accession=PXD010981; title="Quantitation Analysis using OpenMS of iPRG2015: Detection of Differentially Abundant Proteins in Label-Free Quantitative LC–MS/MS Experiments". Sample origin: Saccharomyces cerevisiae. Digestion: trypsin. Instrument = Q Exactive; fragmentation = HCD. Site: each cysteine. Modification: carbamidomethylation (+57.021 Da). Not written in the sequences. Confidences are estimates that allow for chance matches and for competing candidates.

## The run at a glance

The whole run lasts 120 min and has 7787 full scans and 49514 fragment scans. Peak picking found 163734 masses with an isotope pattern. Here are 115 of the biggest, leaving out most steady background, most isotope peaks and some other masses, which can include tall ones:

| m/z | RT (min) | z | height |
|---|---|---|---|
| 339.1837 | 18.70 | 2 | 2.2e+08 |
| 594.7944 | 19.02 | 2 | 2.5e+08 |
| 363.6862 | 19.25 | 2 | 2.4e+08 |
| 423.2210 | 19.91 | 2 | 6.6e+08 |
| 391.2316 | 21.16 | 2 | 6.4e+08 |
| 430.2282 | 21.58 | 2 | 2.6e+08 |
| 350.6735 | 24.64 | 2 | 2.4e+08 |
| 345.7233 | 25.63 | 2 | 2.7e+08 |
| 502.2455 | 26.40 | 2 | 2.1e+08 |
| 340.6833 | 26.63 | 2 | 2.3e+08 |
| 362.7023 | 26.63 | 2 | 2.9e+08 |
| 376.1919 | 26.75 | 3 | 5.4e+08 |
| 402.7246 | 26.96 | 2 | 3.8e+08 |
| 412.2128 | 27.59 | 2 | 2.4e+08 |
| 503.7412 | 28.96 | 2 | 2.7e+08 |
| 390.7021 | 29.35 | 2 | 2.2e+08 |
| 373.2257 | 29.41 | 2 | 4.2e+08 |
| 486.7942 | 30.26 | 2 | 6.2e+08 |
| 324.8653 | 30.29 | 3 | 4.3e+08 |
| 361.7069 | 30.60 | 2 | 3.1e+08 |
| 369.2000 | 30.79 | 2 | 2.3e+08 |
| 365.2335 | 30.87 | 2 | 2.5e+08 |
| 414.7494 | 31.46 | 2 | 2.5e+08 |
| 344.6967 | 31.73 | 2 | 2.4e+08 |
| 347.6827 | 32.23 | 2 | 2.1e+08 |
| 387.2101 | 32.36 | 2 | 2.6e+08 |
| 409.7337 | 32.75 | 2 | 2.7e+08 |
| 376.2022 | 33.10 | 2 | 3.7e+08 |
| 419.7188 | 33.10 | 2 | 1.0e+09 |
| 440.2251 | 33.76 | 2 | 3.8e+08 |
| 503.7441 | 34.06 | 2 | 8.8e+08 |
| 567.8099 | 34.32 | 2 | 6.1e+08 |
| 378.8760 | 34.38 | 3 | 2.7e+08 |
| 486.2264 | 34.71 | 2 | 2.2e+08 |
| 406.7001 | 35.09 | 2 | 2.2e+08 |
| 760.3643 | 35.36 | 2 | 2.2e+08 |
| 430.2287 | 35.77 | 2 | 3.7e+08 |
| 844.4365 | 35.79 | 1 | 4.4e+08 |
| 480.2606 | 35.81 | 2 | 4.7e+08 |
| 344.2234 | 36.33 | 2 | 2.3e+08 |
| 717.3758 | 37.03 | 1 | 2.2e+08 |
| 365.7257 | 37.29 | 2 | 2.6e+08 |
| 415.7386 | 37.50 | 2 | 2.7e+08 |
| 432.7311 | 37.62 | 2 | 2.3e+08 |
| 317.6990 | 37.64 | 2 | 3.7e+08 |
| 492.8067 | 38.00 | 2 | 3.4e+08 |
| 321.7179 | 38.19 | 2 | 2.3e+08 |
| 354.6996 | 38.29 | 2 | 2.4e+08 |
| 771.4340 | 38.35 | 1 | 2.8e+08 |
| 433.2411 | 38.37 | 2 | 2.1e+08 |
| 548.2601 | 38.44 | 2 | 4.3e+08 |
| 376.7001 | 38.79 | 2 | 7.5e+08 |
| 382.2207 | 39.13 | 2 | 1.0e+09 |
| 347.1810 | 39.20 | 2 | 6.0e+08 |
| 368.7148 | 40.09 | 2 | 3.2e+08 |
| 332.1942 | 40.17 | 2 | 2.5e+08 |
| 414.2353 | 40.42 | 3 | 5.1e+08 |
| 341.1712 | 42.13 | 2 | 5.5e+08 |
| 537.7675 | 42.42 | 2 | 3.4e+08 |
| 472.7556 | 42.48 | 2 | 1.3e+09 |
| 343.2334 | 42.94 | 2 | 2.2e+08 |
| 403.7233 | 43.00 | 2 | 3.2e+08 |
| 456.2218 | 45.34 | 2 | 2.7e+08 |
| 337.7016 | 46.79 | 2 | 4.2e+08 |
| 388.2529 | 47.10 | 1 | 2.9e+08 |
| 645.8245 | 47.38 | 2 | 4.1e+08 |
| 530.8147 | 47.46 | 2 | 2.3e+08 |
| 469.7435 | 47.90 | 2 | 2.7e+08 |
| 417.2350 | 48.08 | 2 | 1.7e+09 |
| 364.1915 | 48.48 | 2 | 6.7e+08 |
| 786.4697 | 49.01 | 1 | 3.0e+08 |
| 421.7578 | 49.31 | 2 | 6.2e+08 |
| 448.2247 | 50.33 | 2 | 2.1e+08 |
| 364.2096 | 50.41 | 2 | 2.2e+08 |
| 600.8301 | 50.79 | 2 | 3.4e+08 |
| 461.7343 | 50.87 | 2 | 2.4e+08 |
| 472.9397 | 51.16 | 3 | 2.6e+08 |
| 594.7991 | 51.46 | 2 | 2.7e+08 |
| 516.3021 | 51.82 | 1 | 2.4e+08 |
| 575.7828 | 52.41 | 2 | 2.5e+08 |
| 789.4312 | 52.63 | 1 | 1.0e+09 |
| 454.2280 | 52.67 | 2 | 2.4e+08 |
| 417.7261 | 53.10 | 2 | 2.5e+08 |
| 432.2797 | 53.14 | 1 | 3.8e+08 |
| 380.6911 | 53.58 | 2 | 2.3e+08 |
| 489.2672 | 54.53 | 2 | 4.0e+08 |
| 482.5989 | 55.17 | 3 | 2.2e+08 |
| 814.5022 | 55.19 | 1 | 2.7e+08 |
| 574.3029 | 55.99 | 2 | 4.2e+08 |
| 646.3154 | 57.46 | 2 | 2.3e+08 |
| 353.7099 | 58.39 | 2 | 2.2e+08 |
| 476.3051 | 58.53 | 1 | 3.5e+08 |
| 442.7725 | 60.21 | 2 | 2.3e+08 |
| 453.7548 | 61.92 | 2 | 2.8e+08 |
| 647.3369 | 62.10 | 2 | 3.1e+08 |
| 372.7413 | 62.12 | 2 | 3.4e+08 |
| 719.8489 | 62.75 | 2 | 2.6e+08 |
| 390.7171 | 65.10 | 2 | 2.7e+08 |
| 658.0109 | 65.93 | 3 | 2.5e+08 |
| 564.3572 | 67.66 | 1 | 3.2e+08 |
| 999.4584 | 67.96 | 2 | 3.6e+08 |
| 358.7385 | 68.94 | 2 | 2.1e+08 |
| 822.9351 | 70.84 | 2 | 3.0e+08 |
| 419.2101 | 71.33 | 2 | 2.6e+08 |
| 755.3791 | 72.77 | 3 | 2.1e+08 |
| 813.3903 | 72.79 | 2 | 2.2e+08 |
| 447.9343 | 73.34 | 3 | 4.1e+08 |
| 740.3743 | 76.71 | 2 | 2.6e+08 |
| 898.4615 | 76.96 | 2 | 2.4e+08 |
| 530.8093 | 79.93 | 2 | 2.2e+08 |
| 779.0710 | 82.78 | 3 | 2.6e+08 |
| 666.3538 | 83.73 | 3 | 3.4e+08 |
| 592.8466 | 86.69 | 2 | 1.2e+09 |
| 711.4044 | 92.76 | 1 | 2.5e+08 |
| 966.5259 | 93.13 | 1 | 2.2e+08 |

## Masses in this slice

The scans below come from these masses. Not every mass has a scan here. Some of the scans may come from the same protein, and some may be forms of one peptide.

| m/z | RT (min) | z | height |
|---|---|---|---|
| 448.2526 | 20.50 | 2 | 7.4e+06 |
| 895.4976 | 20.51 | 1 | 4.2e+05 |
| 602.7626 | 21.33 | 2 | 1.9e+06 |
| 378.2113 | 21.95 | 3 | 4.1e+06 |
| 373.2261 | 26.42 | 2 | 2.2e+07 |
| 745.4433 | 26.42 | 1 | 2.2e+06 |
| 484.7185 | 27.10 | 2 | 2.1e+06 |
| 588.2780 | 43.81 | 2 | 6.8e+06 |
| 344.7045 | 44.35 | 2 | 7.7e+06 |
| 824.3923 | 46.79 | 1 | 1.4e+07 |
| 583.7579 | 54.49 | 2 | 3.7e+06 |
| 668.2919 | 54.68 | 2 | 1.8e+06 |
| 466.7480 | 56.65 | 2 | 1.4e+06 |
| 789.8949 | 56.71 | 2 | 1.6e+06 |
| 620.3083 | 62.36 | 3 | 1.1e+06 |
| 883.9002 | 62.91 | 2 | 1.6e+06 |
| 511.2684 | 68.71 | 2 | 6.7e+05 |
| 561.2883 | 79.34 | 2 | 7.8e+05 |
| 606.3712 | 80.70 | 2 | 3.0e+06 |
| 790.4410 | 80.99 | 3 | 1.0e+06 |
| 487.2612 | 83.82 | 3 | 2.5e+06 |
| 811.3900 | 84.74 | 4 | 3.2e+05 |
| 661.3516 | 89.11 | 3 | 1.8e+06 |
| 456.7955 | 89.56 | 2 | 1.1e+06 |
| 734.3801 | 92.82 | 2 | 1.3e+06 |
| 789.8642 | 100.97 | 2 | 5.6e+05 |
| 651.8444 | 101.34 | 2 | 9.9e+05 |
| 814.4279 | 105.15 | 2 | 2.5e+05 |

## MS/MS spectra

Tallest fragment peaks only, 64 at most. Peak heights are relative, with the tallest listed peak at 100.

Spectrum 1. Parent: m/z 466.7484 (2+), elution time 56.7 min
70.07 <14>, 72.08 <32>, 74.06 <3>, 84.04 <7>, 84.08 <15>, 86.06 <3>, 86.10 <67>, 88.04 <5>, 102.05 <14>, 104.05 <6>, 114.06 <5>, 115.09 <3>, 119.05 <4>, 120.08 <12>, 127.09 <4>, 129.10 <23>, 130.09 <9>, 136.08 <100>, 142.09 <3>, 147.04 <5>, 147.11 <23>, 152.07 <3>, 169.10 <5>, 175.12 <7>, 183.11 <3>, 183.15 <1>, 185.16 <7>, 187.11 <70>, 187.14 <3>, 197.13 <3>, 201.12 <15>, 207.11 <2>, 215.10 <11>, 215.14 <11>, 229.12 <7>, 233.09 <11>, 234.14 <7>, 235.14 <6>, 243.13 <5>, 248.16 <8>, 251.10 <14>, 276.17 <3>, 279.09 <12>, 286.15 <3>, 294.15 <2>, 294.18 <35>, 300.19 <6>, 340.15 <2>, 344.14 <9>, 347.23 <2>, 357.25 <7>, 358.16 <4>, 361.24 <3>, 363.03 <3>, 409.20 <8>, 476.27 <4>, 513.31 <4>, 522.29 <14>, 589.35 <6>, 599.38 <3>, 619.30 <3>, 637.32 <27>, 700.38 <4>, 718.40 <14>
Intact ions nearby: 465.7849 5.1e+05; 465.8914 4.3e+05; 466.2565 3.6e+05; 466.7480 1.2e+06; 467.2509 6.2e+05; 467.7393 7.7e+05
Peptide call: DVELDLTK
Certainty: 0.99
Source protein: DNA mismatch repair protein MSH2 (MSH2, P25847)
Marked peaks:
- y1+, 147.11
- y2+, 248.16
- y3+, 361.24
- y4+, 476.27
- y5+, 589.35
- y6+, 718.40
- b2+, 215.10
- b3+, 344.14
- y1-H2O+, 129.10
- y1-NH3+, 130.09
- y6-H2O+, 700.38
- a1+, 88.04
- a2+, 187.11
- ELD internal, 358.16
- V immonium, 72.08
- T immonium, 74.06
- E-H2O immonium, 84.04
- K-NH3 immonium, 84.08
- L/I immonium, 86.10
- E immonium, 102.05

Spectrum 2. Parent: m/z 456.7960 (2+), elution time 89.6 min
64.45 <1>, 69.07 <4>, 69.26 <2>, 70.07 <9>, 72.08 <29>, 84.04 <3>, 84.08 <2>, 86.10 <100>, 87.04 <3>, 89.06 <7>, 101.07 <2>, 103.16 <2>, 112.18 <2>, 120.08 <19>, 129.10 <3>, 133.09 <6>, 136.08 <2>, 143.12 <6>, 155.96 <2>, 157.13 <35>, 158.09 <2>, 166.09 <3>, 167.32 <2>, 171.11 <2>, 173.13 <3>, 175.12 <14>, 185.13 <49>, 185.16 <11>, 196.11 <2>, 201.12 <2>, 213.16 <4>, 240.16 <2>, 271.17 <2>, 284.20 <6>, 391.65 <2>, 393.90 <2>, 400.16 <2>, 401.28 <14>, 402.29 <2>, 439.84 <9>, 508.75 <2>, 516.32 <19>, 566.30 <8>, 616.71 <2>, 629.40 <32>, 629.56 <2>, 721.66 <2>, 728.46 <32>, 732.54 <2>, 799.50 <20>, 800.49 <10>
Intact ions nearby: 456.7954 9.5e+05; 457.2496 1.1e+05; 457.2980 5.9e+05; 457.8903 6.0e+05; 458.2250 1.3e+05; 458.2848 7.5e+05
Peptide call: IAVLDILR
Certainty: 0.99
Source protein: YAP1-binding protein 2 (YBP2, P53169)
Marked peaks:
- y1+, 175.12
- y4+, 516.32
- y5+, 629.40
- y7+, 799.50
- b2+, 185.13
- b3+, 284.20
- y1-NH3+, 158.09
- y2-NH3+, 271.17
- a2+, 157.13
- AV-CO internal, 143.12
- AV internal, 171.11
- VL-CO internal, 185.16
- VL internal, 213.16
- V immonium, 72.08
- L/I immonium, 86.10

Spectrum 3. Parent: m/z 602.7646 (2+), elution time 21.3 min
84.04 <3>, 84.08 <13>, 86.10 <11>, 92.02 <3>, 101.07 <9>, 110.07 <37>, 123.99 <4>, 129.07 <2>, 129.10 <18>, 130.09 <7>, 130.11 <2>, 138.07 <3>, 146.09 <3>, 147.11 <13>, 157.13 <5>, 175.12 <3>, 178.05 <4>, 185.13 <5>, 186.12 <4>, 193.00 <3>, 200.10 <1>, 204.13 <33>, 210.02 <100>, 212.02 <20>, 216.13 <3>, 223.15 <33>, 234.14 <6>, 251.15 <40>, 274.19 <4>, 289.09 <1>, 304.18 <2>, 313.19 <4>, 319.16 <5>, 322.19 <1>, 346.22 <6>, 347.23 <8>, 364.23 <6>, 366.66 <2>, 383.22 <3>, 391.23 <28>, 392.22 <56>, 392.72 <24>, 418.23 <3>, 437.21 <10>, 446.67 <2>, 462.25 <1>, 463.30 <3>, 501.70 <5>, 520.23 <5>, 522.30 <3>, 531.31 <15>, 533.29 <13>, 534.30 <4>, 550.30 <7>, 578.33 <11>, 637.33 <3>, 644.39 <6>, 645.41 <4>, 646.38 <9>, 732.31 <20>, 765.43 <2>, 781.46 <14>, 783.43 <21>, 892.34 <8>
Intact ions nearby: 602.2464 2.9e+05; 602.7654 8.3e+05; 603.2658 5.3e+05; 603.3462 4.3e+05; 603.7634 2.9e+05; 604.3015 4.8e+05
Peptide call: LAQCPDCQGR
Certainty: 0.90
Source protein: DnaJ-related protein SCJ1 (SCJ1, P25303)
Marked peaks:
- y1+, 175.12
- y4+, 520.23
- y6+, 732.31
- y6++, 366.66
- y7+, 892.34
- y7++, 446.67
- b2+, 185.13
- b3+, 313.19
- y8-H2O++, 501.70
- a2+, 157.13
- Q-NH3 immonium, 84.04
- L/I immonium, 86.10
- Q immonium, 101.07

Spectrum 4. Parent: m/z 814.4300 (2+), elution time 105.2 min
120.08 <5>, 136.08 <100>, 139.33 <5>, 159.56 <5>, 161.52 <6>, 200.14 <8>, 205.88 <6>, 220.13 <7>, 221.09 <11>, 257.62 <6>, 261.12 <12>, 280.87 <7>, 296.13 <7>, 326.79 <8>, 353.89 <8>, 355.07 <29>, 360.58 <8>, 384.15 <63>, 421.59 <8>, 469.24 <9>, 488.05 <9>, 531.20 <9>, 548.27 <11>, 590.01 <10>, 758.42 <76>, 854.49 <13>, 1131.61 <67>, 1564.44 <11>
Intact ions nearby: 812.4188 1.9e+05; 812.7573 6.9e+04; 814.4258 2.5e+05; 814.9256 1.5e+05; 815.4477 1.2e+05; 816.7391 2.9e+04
Peptide call: YGYIPYLPISWQK
Certainty: 0.90
Source protein: Iron transporter FTH1 (FTH1, P38310)
Marked peaks:
- y4+, 548.27
- y6+, 758.42
- y9+, 1131.61
- b2+, 221.09
- b3+, 384.15
- y7-NH3+, 854.49
- PY internal, 261.12
- Y immonium, 136.08

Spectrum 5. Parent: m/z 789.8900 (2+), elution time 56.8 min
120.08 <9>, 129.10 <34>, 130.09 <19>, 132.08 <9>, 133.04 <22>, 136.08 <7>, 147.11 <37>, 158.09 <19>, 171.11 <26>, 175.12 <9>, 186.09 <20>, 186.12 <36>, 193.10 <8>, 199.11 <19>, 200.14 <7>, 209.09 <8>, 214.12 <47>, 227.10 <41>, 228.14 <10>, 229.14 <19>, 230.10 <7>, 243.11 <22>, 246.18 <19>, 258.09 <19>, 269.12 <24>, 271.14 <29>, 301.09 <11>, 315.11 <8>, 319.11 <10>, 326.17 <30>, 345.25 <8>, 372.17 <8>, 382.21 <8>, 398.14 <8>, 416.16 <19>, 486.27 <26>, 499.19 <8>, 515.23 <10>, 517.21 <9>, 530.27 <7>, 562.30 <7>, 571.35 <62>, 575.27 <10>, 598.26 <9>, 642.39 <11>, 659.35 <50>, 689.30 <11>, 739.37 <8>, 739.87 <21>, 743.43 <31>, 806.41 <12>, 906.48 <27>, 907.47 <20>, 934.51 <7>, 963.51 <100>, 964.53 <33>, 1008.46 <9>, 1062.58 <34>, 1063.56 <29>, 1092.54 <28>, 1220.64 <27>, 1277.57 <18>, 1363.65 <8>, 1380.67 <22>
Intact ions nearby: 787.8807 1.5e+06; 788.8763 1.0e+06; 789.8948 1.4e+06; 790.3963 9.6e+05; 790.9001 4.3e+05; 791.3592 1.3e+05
Peptide call: TPCGTVGYTAPEVVK
Certainty: 0.99
Source protein: Serine/threonine-protein kinase RCK2 (RCK2, P38623)
Marked peaks:
- y1+, 147.11
- y2+, 246.18
- y3+, 345.25
- y5+, 571.35
- y6+, 642.39
- y7+, 743.43
- y8+, 906.48
- y9+, 963.51
- y10+, 1062.58
- y12+, 1220.64
- y13+, 1380.67
- y14++, 739.37
- b2+, 199.11
- b4+, 416.16
- b5+, 517.21
- b10+, 1008.46
- y1-H2O+, 129.10
- y1-NH3+, 130.09
- y13-NH3+, 1363.65
- b4-H2O+, 398.14
- b5-H2O+, 499.19
- b6-H2O+, 598.26
- a2+, 171.11
- PE-H2O internal, 209.09
- PE internal, 227.10
- PC-CO internal, 230.10
- PC internal, 258.09
- CGT-H2O internal, 301.09
- CGT internal, 319.11
- PEV internal, 326.17
- PCGTV internal, 515.23
- C(cam) immonium, 133.04
- Y immonium, 136.08

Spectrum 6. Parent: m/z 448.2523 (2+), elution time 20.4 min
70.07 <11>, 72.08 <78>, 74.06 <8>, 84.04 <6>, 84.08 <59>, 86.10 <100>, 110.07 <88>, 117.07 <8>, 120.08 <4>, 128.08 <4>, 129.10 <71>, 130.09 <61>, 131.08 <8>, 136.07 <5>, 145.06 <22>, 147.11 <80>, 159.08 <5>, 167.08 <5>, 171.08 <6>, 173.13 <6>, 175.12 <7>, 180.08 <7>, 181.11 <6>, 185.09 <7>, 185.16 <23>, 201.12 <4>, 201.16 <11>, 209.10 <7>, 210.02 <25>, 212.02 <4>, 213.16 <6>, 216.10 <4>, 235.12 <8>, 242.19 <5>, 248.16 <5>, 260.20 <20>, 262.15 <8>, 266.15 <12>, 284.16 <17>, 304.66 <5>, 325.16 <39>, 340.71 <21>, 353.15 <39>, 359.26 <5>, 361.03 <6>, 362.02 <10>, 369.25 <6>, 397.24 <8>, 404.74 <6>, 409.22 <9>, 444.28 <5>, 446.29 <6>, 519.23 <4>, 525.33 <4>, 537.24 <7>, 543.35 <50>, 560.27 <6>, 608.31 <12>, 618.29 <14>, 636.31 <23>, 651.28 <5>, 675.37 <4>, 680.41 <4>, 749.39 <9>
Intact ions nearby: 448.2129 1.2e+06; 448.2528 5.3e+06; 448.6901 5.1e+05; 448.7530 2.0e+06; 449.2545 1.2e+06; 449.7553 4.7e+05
Peptide call: SGAHPSVLK
Certainty: 0.99
Source protein: Pyrroline-5-carboxylate reductase (PRO3, P32263)
Marked peaks:
- y1+, 147.11
- y2+, 260.20
- y3+, 359.26
- y4+, 446.29
- y5+, 543.35
- y6+, 680.41
- y6++, 340.71
- y8++, 404.74
- b2+, 145.06
- b3+, 216.10
- b4+, 353.15
- b6+, 537.24
- b7+, 636.31
- b8+, 749.39
- y1-H2O+, 129.10
- y1-NH3+, 130.09
- y2-H2O+, 242.19
- y5-H2O+, 525.33
- b6-H2O+, 519.23
- b7-H2O+, 618.29
- a2+, 117.07
- a4+, 325.16
- a7+, 608.31
- PS-H2O internal, 167.08
- AH-CO internal, 181.11
- PS internal, 185.09
- VL-CO internal, 185.16
- AH internal, 209.10
- VL internal, 213.16
- HP internal, 235.12
- PSV-H2O internal, 266.15
- PSV internal, 284.16
- PSVL internal, 397.24
- P immonium, 70.07
- V immonium, 72.08
- K-NH3 immonium, 84.08
- L/I immonium, 86.10
- H immonium, 110.07

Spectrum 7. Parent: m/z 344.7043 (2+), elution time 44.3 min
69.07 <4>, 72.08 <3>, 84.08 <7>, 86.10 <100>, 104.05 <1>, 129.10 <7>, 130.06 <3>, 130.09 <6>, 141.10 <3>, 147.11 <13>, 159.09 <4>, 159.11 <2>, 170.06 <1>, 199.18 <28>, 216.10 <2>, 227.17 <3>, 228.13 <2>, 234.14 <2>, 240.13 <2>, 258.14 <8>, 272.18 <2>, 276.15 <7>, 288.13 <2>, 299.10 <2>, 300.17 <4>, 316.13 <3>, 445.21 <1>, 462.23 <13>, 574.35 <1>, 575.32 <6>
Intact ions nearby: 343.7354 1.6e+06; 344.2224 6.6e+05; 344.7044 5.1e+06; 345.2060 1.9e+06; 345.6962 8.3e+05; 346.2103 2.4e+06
Peptide call: no reliable match

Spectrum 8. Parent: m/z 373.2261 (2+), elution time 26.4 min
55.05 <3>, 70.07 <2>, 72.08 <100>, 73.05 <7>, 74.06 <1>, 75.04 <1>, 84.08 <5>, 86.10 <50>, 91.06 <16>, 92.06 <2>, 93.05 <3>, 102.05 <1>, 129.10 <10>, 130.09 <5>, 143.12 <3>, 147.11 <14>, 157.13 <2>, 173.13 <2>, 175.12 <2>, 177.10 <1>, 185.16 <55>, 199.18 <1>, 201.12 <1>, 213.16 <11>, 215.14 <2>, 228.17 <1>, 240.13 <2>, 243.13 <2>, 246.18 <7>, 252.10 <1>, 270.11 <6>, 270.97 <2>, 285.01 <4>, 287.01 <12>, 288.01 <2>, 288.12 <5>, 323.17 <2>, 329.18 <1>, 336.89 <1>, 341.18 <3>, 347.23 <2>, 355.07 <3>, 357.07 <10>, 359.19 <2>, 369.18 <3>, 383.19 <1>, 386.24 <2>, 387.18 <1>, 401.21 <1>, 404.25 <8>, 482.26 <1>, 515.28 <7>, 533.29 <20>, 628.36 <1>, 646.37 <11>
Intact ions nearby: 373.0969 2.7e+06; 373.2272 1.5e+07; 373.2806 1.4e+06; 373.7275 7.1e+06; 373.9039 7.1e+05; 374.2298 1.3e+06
Peptide call: VLEGTVK
Certainty: 0.99
Source protein: Pyrroline-5-carboxylate reductase (PRO3, P32263)
Marked peaks:
- y1+, 147.11
- y2+, 246.18
- y3+, 347.23
- y4+, 404.25
- y5+, 533.29
- y6+, 646.37
- b2+, 213.16
- y1-H2O+, 129.10
- y1-NH3+, 130.09
- y2-H2O+, 228.17
- y4-H2O+, 386.24
- y5-H2O+, 515.28
- y6-H2O+, 628.36
- b5-H2O+, 482.26
- a2+, 185.16
- TV-CO internal, 173.13
- TV internal, 201.12
- LE-CO internal, 215.14
- LE internal, 243.13
- EGT-H2O internal, 270.11
- EGT internal, 288.12
- EGTV internal, 387.18
- LEGT internal, 401.21
- V immonium, 72.08
- T immonium, 74.06
- K-NH3 immonium, 84.08
- L/I immonium, 86.10
- E immonium, 102.05

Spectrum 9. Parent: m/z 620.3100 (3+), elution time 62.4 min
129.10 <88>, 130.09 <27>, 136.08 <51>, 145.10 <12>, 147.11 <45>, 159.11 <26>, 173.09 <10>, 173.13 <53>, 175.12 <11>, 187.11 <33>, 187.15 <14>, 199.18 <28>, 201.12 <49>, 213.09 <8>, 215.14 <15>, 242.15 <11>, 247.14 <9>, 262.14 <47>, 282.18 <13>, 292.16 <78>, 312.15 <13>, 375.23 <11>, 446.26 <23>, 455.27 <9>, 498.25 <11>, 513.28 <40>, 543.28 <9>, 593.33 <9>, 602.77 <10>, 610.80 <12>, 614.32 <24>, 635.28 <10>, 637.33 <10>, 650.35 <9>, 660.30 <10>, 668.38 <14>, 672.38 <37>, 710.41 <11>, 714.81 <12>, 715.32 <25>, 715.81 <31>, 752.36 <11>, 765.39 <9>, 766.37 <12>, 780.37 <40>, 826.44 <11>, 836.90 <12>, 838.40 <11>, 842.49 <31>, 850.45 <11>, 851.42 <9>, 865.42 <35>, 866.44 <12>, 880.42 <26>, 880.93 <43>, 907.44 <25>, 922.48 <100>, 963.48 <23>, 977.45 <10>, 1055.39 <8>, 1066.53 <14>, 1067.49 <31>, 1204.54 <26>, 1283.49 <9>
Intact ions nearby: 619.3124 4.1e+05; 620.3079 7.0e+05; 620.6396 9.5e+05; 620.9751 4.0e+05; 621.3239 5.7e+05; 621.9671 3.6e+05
Peptide call: VSIIQNHCGQEFALDK
Certainty: 0.99
Source protein: Triacylglycerol lipase 4 (TGL4, P36165)
Marked peaks:
- y1+, 147.11
- y2+, 262.14
- y3+, 375.23
- y4+, 446.26
- y5+, 593.33
- y8+, 907.44
- y9+, 1067.49
- y10+, 1204.54
- y10++, 602.77
- y13++, 780.37
- y14++, 836.90
- y15++, 880.42
- b2+, 187.11
- y1-H2O+, 129.10
- y1-NH3+, 130.09
- y12-H2O++, 714.81
- y12-NH3++, 715.32
- b3-H2O+, 282.18
- a2+, 159.11

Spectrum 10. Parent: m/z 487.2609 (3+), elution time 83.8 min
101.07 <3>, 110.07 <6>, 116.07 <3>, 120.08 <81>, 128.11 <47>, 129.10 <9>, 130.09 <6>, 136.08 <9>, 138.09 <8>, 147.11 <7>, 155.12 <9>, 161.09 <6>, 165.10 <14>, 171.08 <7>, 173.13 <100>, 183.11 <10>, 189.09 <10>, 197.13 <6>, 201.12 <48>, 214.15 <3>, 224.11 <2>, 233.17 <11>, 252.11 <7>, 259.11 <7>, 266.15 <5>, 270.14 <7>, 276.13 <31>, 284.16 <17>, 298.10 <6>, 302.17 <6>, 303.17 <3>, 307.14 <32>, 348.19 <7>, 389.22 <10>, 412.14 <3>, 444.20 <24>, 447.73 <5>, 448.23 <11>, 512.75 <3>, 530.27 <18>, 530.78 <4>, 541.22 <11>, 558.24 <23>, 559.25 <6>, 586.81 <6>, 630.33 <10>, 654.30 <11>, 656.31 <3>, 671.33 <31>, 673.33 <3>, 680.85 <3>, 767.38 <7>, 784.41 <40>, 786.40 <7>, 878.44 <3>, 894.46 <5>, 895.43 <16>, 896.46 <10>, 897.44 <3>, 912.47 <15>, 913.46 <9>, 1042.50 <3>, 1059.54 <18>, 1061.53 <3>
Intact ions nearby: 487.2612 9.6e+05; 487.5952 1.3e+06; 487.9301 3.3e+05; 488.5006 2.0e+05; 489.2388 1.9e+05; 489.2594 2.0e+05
Peptide call: VTSLFQLLNHCK
Certainty: 0.99
Source protein: DNA mismatch repair protein MSH2 (MSH2, P25847)
Marked peaks:
- y1+, 147.11
- y2+, 307.14
- y3+, 444.20
- y4+, 558.24
- y5+, 671.33
- y6+, 784.41
- y7+, 912.47
- y8+, 1059.54
- y8++, 530.27
- y9++, 586.81
- y10++, 630.33
- y11++, 680.85
- b2+, 201.12
- y1-H2O+, 129.10
- y1-NH3+, 130.09
- y4-NH3+, 541.22
- y5-NH3+, 654.30
- y6-NH3+, 767.38
- y7-NH3+, 895.43
- y7-NH3++, 448.23
- y8-NH3+, 1042.50
- b2-H2O+, 183.11
- b3-H2O+, 270.14
- a2+, 173.13
- TS-CO internal, 161.09
- TS-H2O internal, 171.08
- TS internal, 189.09
- NH-CO internal, 224.11
- NH internal, 252.11
- FQ internal, 276.13
- TSL-H2O internal, 284.16
- HC internal, 298.10
- TSL internal, 302.17
- SLF internal, 348.19
- LFQ internal, 389.22
- Q immonium, 101.07
- H immonium, 110.07
- F immonium, 120.08

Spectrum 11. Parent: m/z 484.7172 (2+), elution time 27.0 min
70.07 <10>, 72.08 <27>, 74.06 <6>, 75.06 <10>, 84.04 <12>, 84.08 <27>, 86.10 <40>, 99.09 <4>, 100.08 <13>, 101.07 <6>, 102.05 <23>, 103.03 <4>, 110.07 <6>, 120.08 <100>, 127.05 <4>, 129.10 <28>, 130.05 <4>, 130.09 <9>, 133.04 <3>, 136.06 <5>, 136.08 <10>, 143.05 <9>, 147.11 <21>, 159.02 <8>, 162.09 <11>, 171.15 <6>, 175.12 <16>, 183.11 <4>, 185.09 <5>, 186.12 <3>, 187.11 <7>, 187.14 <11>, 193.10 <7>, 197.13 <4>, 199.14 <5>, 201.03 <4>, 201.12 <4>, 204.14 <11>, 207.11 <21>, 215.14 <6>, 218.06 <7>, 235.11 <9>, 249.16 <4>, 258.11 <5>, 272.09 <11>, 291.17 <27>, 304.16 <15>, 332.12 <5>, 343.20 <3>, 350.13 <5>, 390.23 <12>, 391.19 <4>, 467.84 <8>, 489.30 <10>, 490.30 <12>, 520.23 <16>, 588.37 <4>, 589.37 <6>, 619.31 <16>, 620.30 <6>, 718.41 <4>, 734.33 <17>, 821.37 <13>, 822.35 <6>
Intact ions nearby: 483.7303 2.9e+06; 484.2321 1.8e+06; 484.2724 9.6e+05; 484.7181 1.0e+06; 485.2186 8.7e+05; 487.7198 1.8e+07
Peptide call: FSDVSEER
Certainty: 0.99
Source protein: DNA mismatch repair protein MSH2 (MSH2, P25847)
Marked peaks:
- y1+, 175.12
- y2+, 304.16
- y4+, 520.23
- y5+, 619.31
- y6+, 734.33
- y7+, 821.37
- b2+, 235.11
- b3+, 350.13
- b3-H2O+, 332.12
- a2+, 207.11
- V immonium, 72.08
- E-H2O immonium, 84.04
- E immonium, 102.05
- F immonium, 120.08

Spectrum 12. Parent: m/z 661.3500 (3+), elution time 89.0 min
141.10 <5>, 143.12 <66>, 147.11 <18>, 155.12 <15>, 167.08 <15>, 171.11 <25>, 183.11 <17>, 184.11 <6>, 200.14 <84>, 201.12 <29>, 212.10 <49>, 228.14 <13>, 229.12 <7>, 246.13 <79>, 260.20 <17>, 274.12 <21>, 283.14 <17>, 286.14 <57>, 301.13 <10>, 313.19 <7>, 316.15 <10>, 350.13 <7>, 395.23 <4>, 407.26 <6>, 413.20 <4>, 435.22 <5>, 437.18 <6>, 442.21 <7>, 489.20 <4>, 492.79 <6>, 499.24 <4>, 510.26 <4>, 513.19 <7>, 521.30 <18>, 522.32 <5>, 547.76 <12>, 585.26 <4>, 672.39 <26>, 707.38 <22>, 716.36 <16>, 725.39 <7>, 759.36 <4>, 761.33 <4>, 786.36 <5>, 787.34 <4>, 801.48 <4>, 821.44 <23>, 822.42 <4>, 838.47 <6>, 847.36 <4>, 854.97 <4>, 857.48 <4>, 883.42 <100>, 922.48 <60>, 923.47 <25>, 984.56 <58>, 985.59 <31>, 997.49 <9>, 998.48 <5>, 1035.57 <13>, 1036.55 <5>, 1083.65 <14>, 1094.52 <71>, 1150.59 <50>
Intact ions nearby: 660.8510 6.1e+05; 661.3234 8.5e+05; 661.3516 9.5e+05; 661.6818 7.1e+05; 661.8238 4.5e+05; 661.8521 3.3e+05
Peptide call: CIYFSDIVPSKPLSDLK
Certainty: 0.90
Source protein: Alpha-1,2-mannosyltransferase MNN5 (MNN5, P46982)
Marked peaks:
- y1+, 147.11
- y2+, 260.20
- y6+, 672.39
- y9+, 984.56
- y9++, 492.79
- y10+, 1083.65
- y15++, 854.97
- b2+, 274.12
- b3+, 437.18
- b8+, 998.48
- a2+, 246.13
- PSK internal, 313.19
- FSD internal, 350.13
- PLSD internal, 413.20

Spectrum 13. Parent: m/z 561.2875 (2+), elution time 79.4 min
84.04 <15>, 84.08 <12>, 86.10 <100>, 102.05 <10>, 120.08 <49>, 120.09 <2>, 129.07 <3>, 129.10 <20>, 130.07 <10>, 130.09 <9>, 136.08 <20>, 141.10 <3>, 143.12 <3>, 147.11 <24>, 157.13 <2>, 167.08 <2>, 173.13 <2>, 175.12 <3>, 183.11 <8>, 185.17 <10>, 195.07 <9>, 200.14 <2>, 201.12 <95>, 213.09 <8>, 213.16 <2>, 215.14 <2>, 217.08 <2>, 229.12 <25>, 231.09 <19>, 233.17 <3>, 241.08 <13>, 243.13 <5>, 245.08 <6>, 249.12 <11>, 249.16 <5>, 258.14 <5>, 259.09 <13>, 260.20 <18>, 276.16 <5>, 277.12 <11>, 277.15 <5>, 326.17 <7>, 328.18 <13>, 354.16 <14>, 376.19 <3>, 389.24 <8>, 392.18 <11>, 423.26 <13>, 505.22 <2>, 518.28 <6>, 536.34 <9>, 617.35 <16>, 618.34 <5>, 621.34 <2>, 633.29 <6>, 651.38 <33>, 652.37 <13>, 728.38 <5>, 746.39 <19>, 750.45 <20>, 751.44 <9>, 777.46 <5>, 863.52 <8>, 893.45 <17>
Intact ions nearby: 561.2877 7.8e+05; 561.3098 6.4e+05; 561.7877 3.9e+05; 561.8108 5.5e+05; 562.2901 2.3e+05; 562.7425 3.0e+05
Peptide call: DLFEVELEK
Certainty: 0.99
Source protein: Vacuolar-sorting protein BRO1 (BRO1, P48582)
Marked peaks:
- y1+, 147.11
- y2+, 276.16
- y3+, 389.24
- y4+, 518.28
- y5+, 617.35
- y6+, 746.39
- y7+, 893.45
- b2+, 229.12
- b3+, 376.19
- b4+, 505.22
- y1-H2O+, 129.10
- y1-NH3+, 130.09
- y2-H2O+, 258.14
- y6-H2O+, 728.38
- a2+, 201.12
- EL-CO internal, 215.14
- EL internal, 243.13
- FE-CO internal, 249.12
- FE internal, 277.12
- E-H2O immonium, 84.04
- K-NH3 immonium, 84.08
- L/I immonium, 86.10
- E immonium, 102.05
- F immonium, 120.08

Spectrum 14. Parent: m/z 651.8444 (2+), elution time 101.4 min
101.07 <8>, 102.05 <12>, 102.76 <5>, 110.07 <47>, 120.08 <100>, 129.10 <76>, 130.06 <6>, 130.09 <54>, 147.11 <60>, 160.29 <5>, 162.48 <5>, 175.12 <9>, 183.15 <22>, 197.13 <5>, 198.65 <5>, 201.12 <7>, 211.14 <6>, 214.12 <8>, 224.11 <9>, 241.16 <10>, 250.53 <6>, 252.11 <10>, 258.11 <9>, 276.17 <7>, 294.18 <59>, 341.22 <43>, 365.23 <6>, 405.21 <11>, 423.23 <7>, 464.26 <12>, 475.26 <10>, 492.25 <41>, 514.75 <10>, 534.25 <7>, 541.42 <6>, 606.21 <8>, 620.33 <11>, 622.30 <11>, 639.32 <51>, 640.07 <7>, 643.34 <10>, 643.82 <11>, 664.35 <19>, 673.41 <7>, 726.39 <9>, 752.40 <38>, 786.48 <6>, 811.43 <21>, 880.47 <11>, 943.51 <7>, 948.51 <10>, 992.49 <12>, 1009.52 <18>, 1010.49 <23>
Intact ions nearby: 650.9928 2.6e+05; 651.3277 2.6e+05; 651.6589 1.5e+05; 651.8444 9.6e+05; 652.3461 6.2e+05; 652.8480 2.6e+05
Peptide call: KGHCRIQEFK
Certainty: 0.90
Source protein: F-box protein MET30 (MET30, P39014)
Marked peaks:
- y1+, 147.11
- y2+, 294.18
- y3+, 423.23
- y5+, 664.35
- b5+, 639.32
- b6+, 752.40
- b7+, 880.47
- y1-H2O+, 129.10
- y1-NH3+, 130.09
- y3-H2O+, 405.21
- y4-NH3+, 534.25
- b5-NH3+, 622.30
- b8-NH3+, 992.49
- QE internal, 258.11
- Q immonium, 101.07
- E immonium, 102.05
- H immonium, 110.07
- F immonium, 120.08

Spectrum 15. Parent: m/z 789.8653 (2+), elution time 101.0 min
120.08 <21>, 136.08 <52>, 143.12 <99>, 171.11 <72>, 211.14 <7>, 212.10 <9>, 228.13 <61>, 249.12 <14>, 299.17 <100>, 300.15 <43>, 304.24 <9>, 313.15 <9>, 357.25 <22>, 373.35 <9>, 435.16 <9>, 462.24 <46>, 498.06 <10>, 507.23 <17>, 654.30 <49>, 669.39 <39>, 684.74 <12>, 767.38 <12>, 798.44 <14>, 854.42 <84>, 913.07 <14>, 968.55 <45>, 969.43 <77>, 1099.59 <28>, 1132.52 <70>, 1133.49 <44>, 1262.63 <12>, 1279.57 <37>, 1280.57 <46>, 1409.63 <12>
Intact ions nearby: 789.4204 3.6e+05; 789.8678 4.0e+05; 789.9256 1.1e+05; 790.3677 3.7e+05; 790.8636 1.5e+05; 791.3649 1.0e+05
Peptide call: GIEFYDSLFNMSR
Certainty: 0.99
Source protein: Vacuolar-sorting protein BRO1 (BRO1, P48582)
Marked peaks:
- y4+, 507.23
- y5+, 654.30
- y6+, 767.38
- y7+, 854.42
- y9+, 1132.52
- y10+, 1279.57
- b2+, 171.11
- b3+, 300.15
- a2+, 143.12
- SLFN internal, 462.24
- F immonium, 120.08
- Y immonium, 136.08
- y10+ iso1, 1280.57

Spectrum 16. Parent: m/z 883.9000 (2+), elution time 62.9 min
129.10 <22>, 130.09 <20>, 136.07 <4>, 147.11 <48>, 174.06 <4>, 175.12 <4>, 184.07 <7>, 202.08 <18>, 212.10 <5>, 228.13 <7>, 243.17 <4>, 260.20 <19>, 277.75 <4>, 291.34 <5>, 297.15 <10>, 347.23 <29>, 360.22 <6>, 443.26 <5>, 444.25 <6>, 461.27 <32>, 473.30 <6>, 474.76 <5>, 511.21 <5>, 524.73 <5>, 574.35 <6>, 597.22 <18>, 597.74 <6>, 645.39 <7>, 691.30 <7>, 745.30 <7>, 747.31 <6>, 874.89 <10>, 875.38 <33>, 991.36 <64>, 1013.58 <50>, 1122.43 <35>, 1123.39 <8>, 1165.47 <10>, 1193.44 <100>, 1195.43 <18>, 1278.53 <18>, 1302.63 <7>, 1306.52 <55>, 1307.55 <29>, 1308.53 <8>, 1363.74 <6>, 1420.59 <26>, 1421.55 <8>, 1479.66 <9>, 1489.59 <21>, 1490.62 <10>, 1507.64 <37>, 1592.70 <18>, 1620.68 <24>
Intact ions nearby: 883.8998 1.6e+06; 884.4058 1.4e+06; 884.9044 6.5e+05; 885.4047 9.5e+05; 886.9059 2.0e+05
Peptide call: (ac)-MNSESREDMAINSIK
Certainty: 0.99
Source protein: Ribose-phosphate pyrophosphokinase 4 (PRS4, P38063)
Marked peaks:
- y1+, 147.11
- y2+, 260.20
- y3+, 347.23
- y4+, 461.27
- y5+, 574.35
- y6+, 645.39
- b1+, 174.06
- b6+, 747.31
- b8+, 991.36
- b9+, 1122.43
- b10+, 1193.44
- b10++, 597.22
- b11+, 1306.52
- b12+, 1420.59
- b13+, 1507.64
- b14+, 1620.68
- y1-H2O+, 129.10
- y1-NH3+, 130.09
- y2-NH3+, 243.17
- y4-H2O+, 443.26
- y4-NH3+, 444.25
- b13-H2O+, 1489.59
- b13-H2O++, 745.30
- a10+, 1165.47
- a14+, 1592.70
- precursor-H2O++, 874.89
- precursor-NH3++, 875.38
- NS-H2O internal, 184.07
- NS internal, 202.08
- IN internal, 228.13

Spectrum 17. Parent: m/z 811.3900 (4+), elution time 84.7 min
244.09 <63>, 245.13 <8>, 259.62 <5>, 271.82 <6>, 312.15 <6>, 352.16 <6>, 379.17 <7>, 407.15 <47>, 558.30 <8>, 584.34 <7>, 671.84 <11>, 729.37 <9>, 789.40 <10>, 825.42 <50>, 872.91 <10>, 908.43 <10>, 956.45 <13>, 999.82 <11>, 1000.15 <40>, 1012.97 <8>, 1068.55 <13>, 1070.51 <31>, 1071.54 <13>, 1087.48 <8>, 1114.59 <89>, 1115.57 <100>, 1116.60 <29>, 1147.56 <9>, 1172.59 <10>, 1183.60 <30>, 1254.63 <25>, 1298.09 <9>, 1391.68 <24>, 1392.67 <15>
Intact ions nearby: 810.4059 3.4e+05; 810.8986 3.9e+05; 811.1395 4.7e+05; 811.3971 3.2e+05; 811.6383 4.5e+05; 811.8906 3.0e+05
Peptide call: MISQGTAGEGDKDTFVAAAHALNMPYYQVR selected as M+1
Certainty: 0.60
Source protein: Alpha-1,2-mannosyltransferase MNN5 (MNN5, P46982), if the peptide is right
Marked peaks:
- y6+, 825.42
- y7+, 956.45
- y8+, 1070.51
- y9+, 1183.60
- y10+, 1254.63
- y11+, 1391.68
- y28+++, 999.82
- b2+, 245.13
- GEG internal, 244.09
- y28+++ iso1, 1000.15

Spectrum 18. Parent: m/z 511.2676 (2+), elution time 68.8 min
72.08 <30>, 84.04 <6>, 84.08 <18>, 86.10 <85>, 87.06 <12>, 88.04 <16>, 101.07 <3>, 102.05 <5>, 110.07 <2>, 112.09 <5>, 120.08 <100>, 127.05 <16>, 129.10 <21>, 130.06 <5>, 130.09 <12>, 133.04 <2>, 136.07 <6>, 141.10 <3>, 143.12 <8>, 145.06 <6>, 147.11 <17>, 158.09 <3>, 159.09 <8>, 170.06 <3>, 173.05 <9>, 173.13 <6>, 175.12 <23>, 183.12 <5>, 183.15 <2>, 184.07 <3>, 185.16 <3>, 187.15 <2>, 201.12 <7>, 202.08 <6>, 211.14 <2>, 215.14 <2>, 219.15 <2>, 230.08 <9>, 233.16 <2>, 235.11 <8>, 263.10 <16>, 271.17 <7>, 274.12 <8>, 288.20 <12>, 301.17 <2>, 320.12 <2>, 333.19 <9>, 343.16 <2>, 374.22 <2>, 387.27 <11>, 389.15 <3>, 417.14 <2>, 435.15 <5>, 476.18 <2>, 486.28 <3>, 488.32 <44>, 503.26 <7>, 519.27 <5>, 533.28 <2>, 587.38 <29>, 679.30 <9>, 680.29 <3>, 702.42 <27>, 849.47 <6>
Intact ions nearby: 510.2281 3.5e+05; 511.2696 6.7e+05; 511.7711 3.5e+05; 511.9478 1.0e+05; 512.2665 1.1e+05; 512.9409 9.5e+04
Peptide call: GDFDVTVLR
Certainty: 0.99
Source protein: DNA-directed RNA polymerase, mitochondrial (RPO41, P13433)
Marked peaks:
- y1+, 175.12
- y2+, 288.20
- y3+, 387.27
- y4+, 488.32
- y5+, 587.38
- y6+, 702.42
- y7+, 849.47
- b2+, 173.05
- b3+, 320.12
- b4+, 435.15
- y1-NH3+, 158.09
- y2-NH3+, 271.17
- b4-H2O+, 417.14
- a2+, 145.06
- VT-CO internal, 173.13
- VT internal, 201.12
- DF-CO internal, 235.11
- DF internal, 263.10
- V immonium, 72.08
- L/I immonium, 86.10
- D immonium, 88.04
- R-NH3 immonium, 112.09
- F immonium, 120.08

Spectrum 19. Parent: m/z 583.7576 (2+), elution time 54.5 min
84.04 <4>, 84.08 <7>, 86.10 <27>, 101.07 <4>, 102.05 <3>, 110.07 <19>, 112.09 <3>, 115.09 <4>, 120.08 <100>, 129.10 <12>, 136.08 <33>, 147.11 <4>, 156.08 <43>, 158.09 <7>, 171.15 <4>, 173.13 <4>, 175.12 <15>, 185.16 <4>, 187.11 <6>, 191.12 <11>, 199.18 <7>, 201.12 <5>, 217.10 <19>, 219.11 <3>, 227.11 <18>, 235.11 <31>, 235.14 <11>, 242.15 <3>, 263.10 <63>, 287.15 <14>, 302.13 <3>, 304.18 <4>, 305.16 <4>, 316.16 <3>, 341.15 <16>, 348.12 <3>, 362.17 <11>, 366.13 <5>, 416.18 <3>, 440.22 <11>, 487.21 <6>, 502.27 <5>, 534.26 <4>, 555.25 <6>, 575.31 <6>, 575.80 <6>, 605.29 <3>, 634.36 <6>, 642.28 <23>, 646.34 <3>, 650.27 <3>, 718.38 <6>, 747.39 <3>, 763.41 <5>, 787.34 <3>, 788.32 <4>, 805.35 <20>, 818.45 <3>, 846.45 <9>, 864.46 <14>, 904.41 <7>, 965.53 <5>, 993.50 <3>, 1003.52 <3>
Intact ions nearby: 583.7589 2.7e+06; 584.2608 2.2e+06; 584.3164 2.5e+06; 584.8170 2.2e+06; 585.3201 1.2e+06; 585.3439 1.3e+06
Peptide call: FDVYSDVNAH
Certainty: 0.99
Source protein: Omega-amidase NIT3 (NIT3, P49954)
Marked peaks:
- y1+, 156.08
- y2+, 227.11
- y3+, 341.15
- y4+, 440.22
- y5+, 555.25
- y6+, 642.28
- y7+, 805.35
- y8+, 904.41
- b2+, 263.10
- b3+, 362.17
- y7-H2O+, 787.34
- y7-NH3+, 788.32
- a2+, 235.11
- SDV internal, 302.13
- YSD-H2O internal, 348.12
- YSD internal, 366.13
- H immonium, 110.07
- F immonium, 120.08
- Y immonium, 136.08

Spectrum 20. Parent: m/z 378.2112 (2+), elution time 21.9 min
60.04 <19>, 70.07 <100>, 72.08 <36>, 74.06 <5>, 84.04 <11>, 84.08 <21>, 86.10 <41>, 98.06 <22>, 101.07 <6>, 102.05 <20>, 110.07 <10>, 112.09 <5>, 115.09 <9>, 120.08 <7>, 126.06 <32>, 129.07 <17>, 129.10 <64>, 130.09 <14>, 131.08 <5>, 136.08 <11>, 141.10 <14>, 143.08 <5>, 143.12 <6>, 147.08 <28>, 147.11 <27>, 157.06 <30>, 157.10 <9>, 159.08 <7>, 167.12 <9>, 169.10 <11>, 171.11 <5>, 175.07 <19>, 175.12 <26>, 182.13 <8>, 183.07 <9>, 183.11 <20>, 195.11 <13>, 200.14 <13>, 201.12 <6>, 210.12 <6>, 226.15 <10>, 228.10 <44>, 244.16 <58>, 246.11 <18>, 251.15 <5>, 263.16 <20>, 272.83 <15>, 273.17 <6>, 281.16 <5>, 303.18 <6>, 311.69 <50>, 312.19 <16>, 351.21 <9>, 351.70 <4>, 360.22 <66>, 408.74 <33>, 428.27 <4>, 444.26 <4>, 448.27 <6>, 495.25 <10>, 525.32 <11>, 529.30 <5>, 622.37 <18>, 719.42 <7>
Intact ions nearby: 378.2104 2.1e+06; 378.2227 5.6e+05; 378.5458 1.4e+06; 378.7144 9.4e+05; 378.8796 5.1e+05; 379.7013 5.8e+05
Peptide call: no reliable match

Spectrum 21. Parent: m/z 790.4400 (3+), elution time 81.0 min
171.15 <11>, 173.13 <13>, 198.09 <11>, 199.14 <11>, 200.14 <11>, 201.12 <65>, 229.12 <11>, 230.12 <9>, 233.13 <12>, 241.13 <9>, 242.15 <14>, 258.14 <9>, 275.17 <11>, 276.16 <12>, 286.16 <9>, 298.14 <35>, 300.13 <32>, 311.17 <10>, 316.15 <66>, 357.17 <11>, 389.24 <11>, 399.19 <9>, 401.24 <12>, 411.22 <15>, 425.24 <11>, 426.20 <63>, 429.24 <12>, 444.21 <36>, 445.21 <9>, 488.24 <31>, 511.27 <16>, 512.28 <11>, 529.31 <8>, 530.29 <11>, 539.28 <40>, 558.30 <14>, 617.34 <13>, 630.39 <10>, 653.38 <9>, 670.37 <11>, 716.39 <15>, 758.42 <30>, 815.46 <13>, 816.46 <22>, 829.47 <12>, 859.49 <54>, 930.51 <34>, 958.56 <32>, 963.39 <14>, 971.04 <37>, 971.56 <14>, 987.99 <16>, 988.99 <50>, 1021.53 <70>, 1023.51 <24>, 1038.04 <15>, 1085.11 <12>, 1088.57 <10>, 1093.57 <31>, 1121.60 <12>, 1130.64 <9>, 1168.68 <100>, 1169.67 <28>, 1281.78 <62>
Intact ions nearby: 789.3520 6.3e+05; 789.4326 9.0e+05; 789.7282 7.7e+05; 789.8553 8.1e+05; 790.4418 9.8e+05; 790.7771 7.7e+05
Peptide call: ISDLTSTQNKPLLVTQQLIEK
Certainty: 0.90
Source protein: Triacylglycerol lipase 4 (TGL4, P36165)
Marked peaks:
- y2+, 276.16
- y3+, 389.24
- y5+, 630.39
- y7+, 859.49
- y8+, 958.56
- y11+, 1281.78
- y17++, 971.04
- y19++, 1085.11
- b2+, 201.12
- b3+, 316.15
- b4+, 429.24
- b5+, 530.29
- b10+, 1088.57
- y2-H2O+, 258.14
- b3-H2O+, 298.14
- b4-H2O+, 411.22
- b5-H2O+, 512.28
- a2+, 173.13

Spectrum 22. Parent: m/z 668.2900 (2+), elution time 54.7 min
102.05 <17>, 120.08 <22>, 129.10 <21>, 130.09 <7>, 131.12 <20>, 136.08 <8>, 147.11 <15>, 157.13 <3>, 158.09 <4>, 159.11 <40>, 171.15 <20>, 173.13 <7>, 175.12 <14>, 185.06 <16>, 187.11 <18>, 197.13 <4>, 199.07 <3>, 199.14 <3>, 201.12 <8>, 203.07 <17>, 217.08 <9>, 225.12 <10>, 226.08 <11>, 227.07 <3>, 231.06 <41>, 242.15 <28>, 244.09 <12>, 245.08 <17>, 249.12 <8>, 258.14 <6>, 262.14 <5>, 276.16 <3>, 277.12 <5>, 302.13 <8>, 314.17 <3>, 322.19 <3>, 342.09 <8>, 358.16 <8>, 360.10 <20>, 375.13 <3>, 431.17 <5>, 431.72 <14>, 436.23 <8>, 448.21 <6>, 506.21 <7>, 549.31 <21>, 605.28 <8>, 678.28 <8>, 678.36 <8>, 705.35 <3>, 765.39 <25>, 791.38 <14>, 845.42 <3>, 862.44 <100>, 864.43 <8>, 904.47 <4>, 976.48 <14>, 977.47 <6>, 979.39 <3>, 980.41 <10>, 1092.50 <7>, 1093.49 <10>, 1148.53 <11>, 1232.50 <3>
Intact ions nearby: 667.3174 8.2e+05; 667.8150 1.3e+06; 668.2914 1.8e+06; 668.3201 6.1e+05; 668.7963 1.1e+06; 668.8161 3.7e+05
Peptide call: DDENPSELNFR
Certainty: 0.99
Source protein: Uncharacterized protein YMR196W (YMR196W, Q04336)
Marked peaks:
- y1+, 175.12
- y2+, 322.19
- y3+, 436.23
- y4+, 549.31
- y5+, 678.36
- y6+, 765.39
- y7+, 862.44
- y7++, 431.72
- y8+, 976.48
- b2+, 231.06
- b3+, 360.10
- y1-NH3+, 158.09
- y7-NH3+, 845.42
- b3-H2O+, 342.09
- a2+, 203.07
- SE-H2O internal, 199.07
- SE internal, 217.08
- DE-H2O internal, 227.07
- EN internal, 244.09
- DE internal, 245.08
- E immonium, 102.05
- F immonium, 120.08

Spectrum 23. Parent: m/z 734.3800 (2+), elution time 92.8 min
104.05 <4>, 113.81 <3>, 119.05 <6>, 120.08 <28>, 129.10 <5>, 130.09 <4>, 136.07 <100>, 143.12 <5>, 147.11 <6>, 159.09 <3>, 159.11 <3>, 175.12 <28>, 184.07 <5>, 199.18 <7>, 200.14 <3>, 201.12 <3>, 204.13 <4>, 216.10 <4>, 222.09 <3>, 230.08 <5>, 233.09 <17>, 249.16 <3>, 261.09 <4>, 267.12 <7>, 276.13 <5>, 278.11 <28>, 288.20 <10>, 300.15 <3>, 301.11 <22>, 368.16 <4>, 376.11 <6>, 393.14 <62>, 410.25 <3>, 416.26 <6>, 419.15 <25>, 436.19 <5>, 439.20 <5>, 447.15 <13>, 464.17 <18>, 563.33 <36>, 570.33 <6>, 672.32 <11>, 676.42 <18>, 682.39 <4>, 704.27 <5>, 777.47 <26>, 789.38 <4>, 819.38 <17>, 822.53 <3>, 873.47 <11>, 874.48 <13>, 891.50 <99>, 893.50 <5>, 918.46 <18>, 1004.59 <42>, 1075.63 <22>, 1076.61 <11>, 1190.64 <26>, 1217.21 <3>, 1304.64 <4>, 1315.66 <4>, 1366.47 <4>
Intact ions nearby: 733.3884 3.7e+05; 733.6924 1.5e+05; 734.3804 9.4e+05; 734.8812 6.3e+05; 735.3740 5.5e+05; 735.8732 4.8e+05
Peptide call: YNDAINTIFQLR
Certainty: 0.99
Source protein: SWI5-dependent HO expression protein 4 (SHE4, P51534)
Marked peaks:
- y1+, 175.12
- y2+, 288.20
- y3+, 416.26
- y4+, 563.33
- y5+, 676.42
- y6+, 777.47
- y7+, 891.50
- y8+, 1004.59
- y9+, 1075.63
- y10+, 1190.64
- b2+, 278.11
- b3+, 393.14
- b4+, 464.17
- y7-NH3+, 874.48
- b2-NH3+, 261.09
- b3-NH3+, 376.11
- b4-NH3+, 447.15
- NT internal, 216.10
- ND internal, 230.08
- FQ internal, 276.13
- DAI internal, 300.15
- NDA internal, 301.11
- F immonium, 120.08
- Y immonium, 136.07

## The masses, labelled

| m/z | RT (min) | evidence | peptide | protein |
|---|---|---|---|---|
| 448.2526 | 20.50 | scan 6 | SGAHPSVLK | PRO3 |
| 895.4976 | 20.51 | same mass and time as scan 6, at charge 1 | SGAHPSVLK | PRO3 |
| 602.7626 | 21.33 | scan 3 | LAQCPDCQGR | SCJ1 |
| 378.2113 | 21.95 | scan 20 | no label | - |
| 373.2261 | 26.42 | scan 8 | VLEGTVK | PRO3 |
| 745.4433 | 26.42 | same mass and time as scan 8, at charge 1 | VLEGTVK | PRO3 |
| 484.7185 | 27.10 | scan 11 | FSDVSEER | MSH2 |
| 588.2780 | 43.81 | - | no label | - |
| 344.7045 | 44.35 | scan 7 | no label | - |
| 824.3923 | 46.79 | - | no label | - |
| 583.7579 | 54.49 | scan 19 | FDVYSDVNAH | NIT3 |
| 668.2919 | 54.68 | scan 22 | DDENPSELNFR | YMR196W |
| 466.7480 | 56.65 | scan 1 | DVELDLTK | MSH2 |
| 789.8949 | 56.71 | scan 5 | TPCGTVGYTAPEVVK | RCK2 |
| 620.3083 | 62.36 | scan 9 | VSIIQNHCGQEFALDK | TGL4 |
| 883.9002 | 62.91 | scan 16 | (ac)-MNSESREDMAINSIK | PRS4 |
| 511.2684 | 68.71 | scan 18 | GDFDVTVLR | RPO41 |
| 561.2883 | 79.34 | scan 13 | DLFEVELEK | BRO1 |
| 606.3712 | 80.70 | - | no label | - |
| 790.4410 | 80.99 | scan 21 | ISDLTSTQNKPLLVTQQLIEK | TGL4 |
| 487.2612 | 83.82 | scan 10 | VTSLFQLLNHCK | MSH2 |
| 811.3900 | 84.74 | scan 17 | MISQGTAGEGDKDTFVAAAHALNMPYYQVR selected as M+1 (uncertain) | MNN5, if the peptide is right |
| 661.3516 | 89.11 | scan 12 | CIYFSDIVPSKPLSDLK | MNN5 |
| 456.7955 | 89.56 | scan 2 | IAVLDILR | YBP2 |
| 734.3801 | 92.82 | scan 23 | YNDAINTIFQLR | SHE4 |
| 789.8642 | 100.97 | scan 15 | GIEFYDSLFNMSR | BRO1 |
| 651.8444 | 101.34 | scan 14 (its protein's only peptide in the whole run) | KGHCRIQEFK | MET30 (rests on one peptide) |
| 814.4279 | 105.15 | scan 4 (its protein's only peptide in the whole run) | YGYIPYLPISWQK | FTH1 (rests on one peptide) |

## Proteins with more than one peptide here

- Scans 1, 10 and 11: 3 peptides of DNA mismatch repair protein MSH2 (MSH2, P25847). These scans cover residues 10-17, 236-243 and 335-346 of its 964 residues.
- Scans 6 and 8: 2 peptides of Pyrroline-5-carboxylate reductase (PRO3, P32263). These scans cover residues 222-228 and 233-241 of its 286 residues.
- Scans 9 and 21: 2 peptides of Triacylglycerol lipase 4 (TGL4, P36165). These scans cover residues 5-25 and 609-624 of its 910 residues.
- Scans 13 and 15: 2 peptides of Vacuolar-sorting protein BRO1 (BRO1, P48582). These scans cover residues 603-611 and 684-696 of its 844 residues.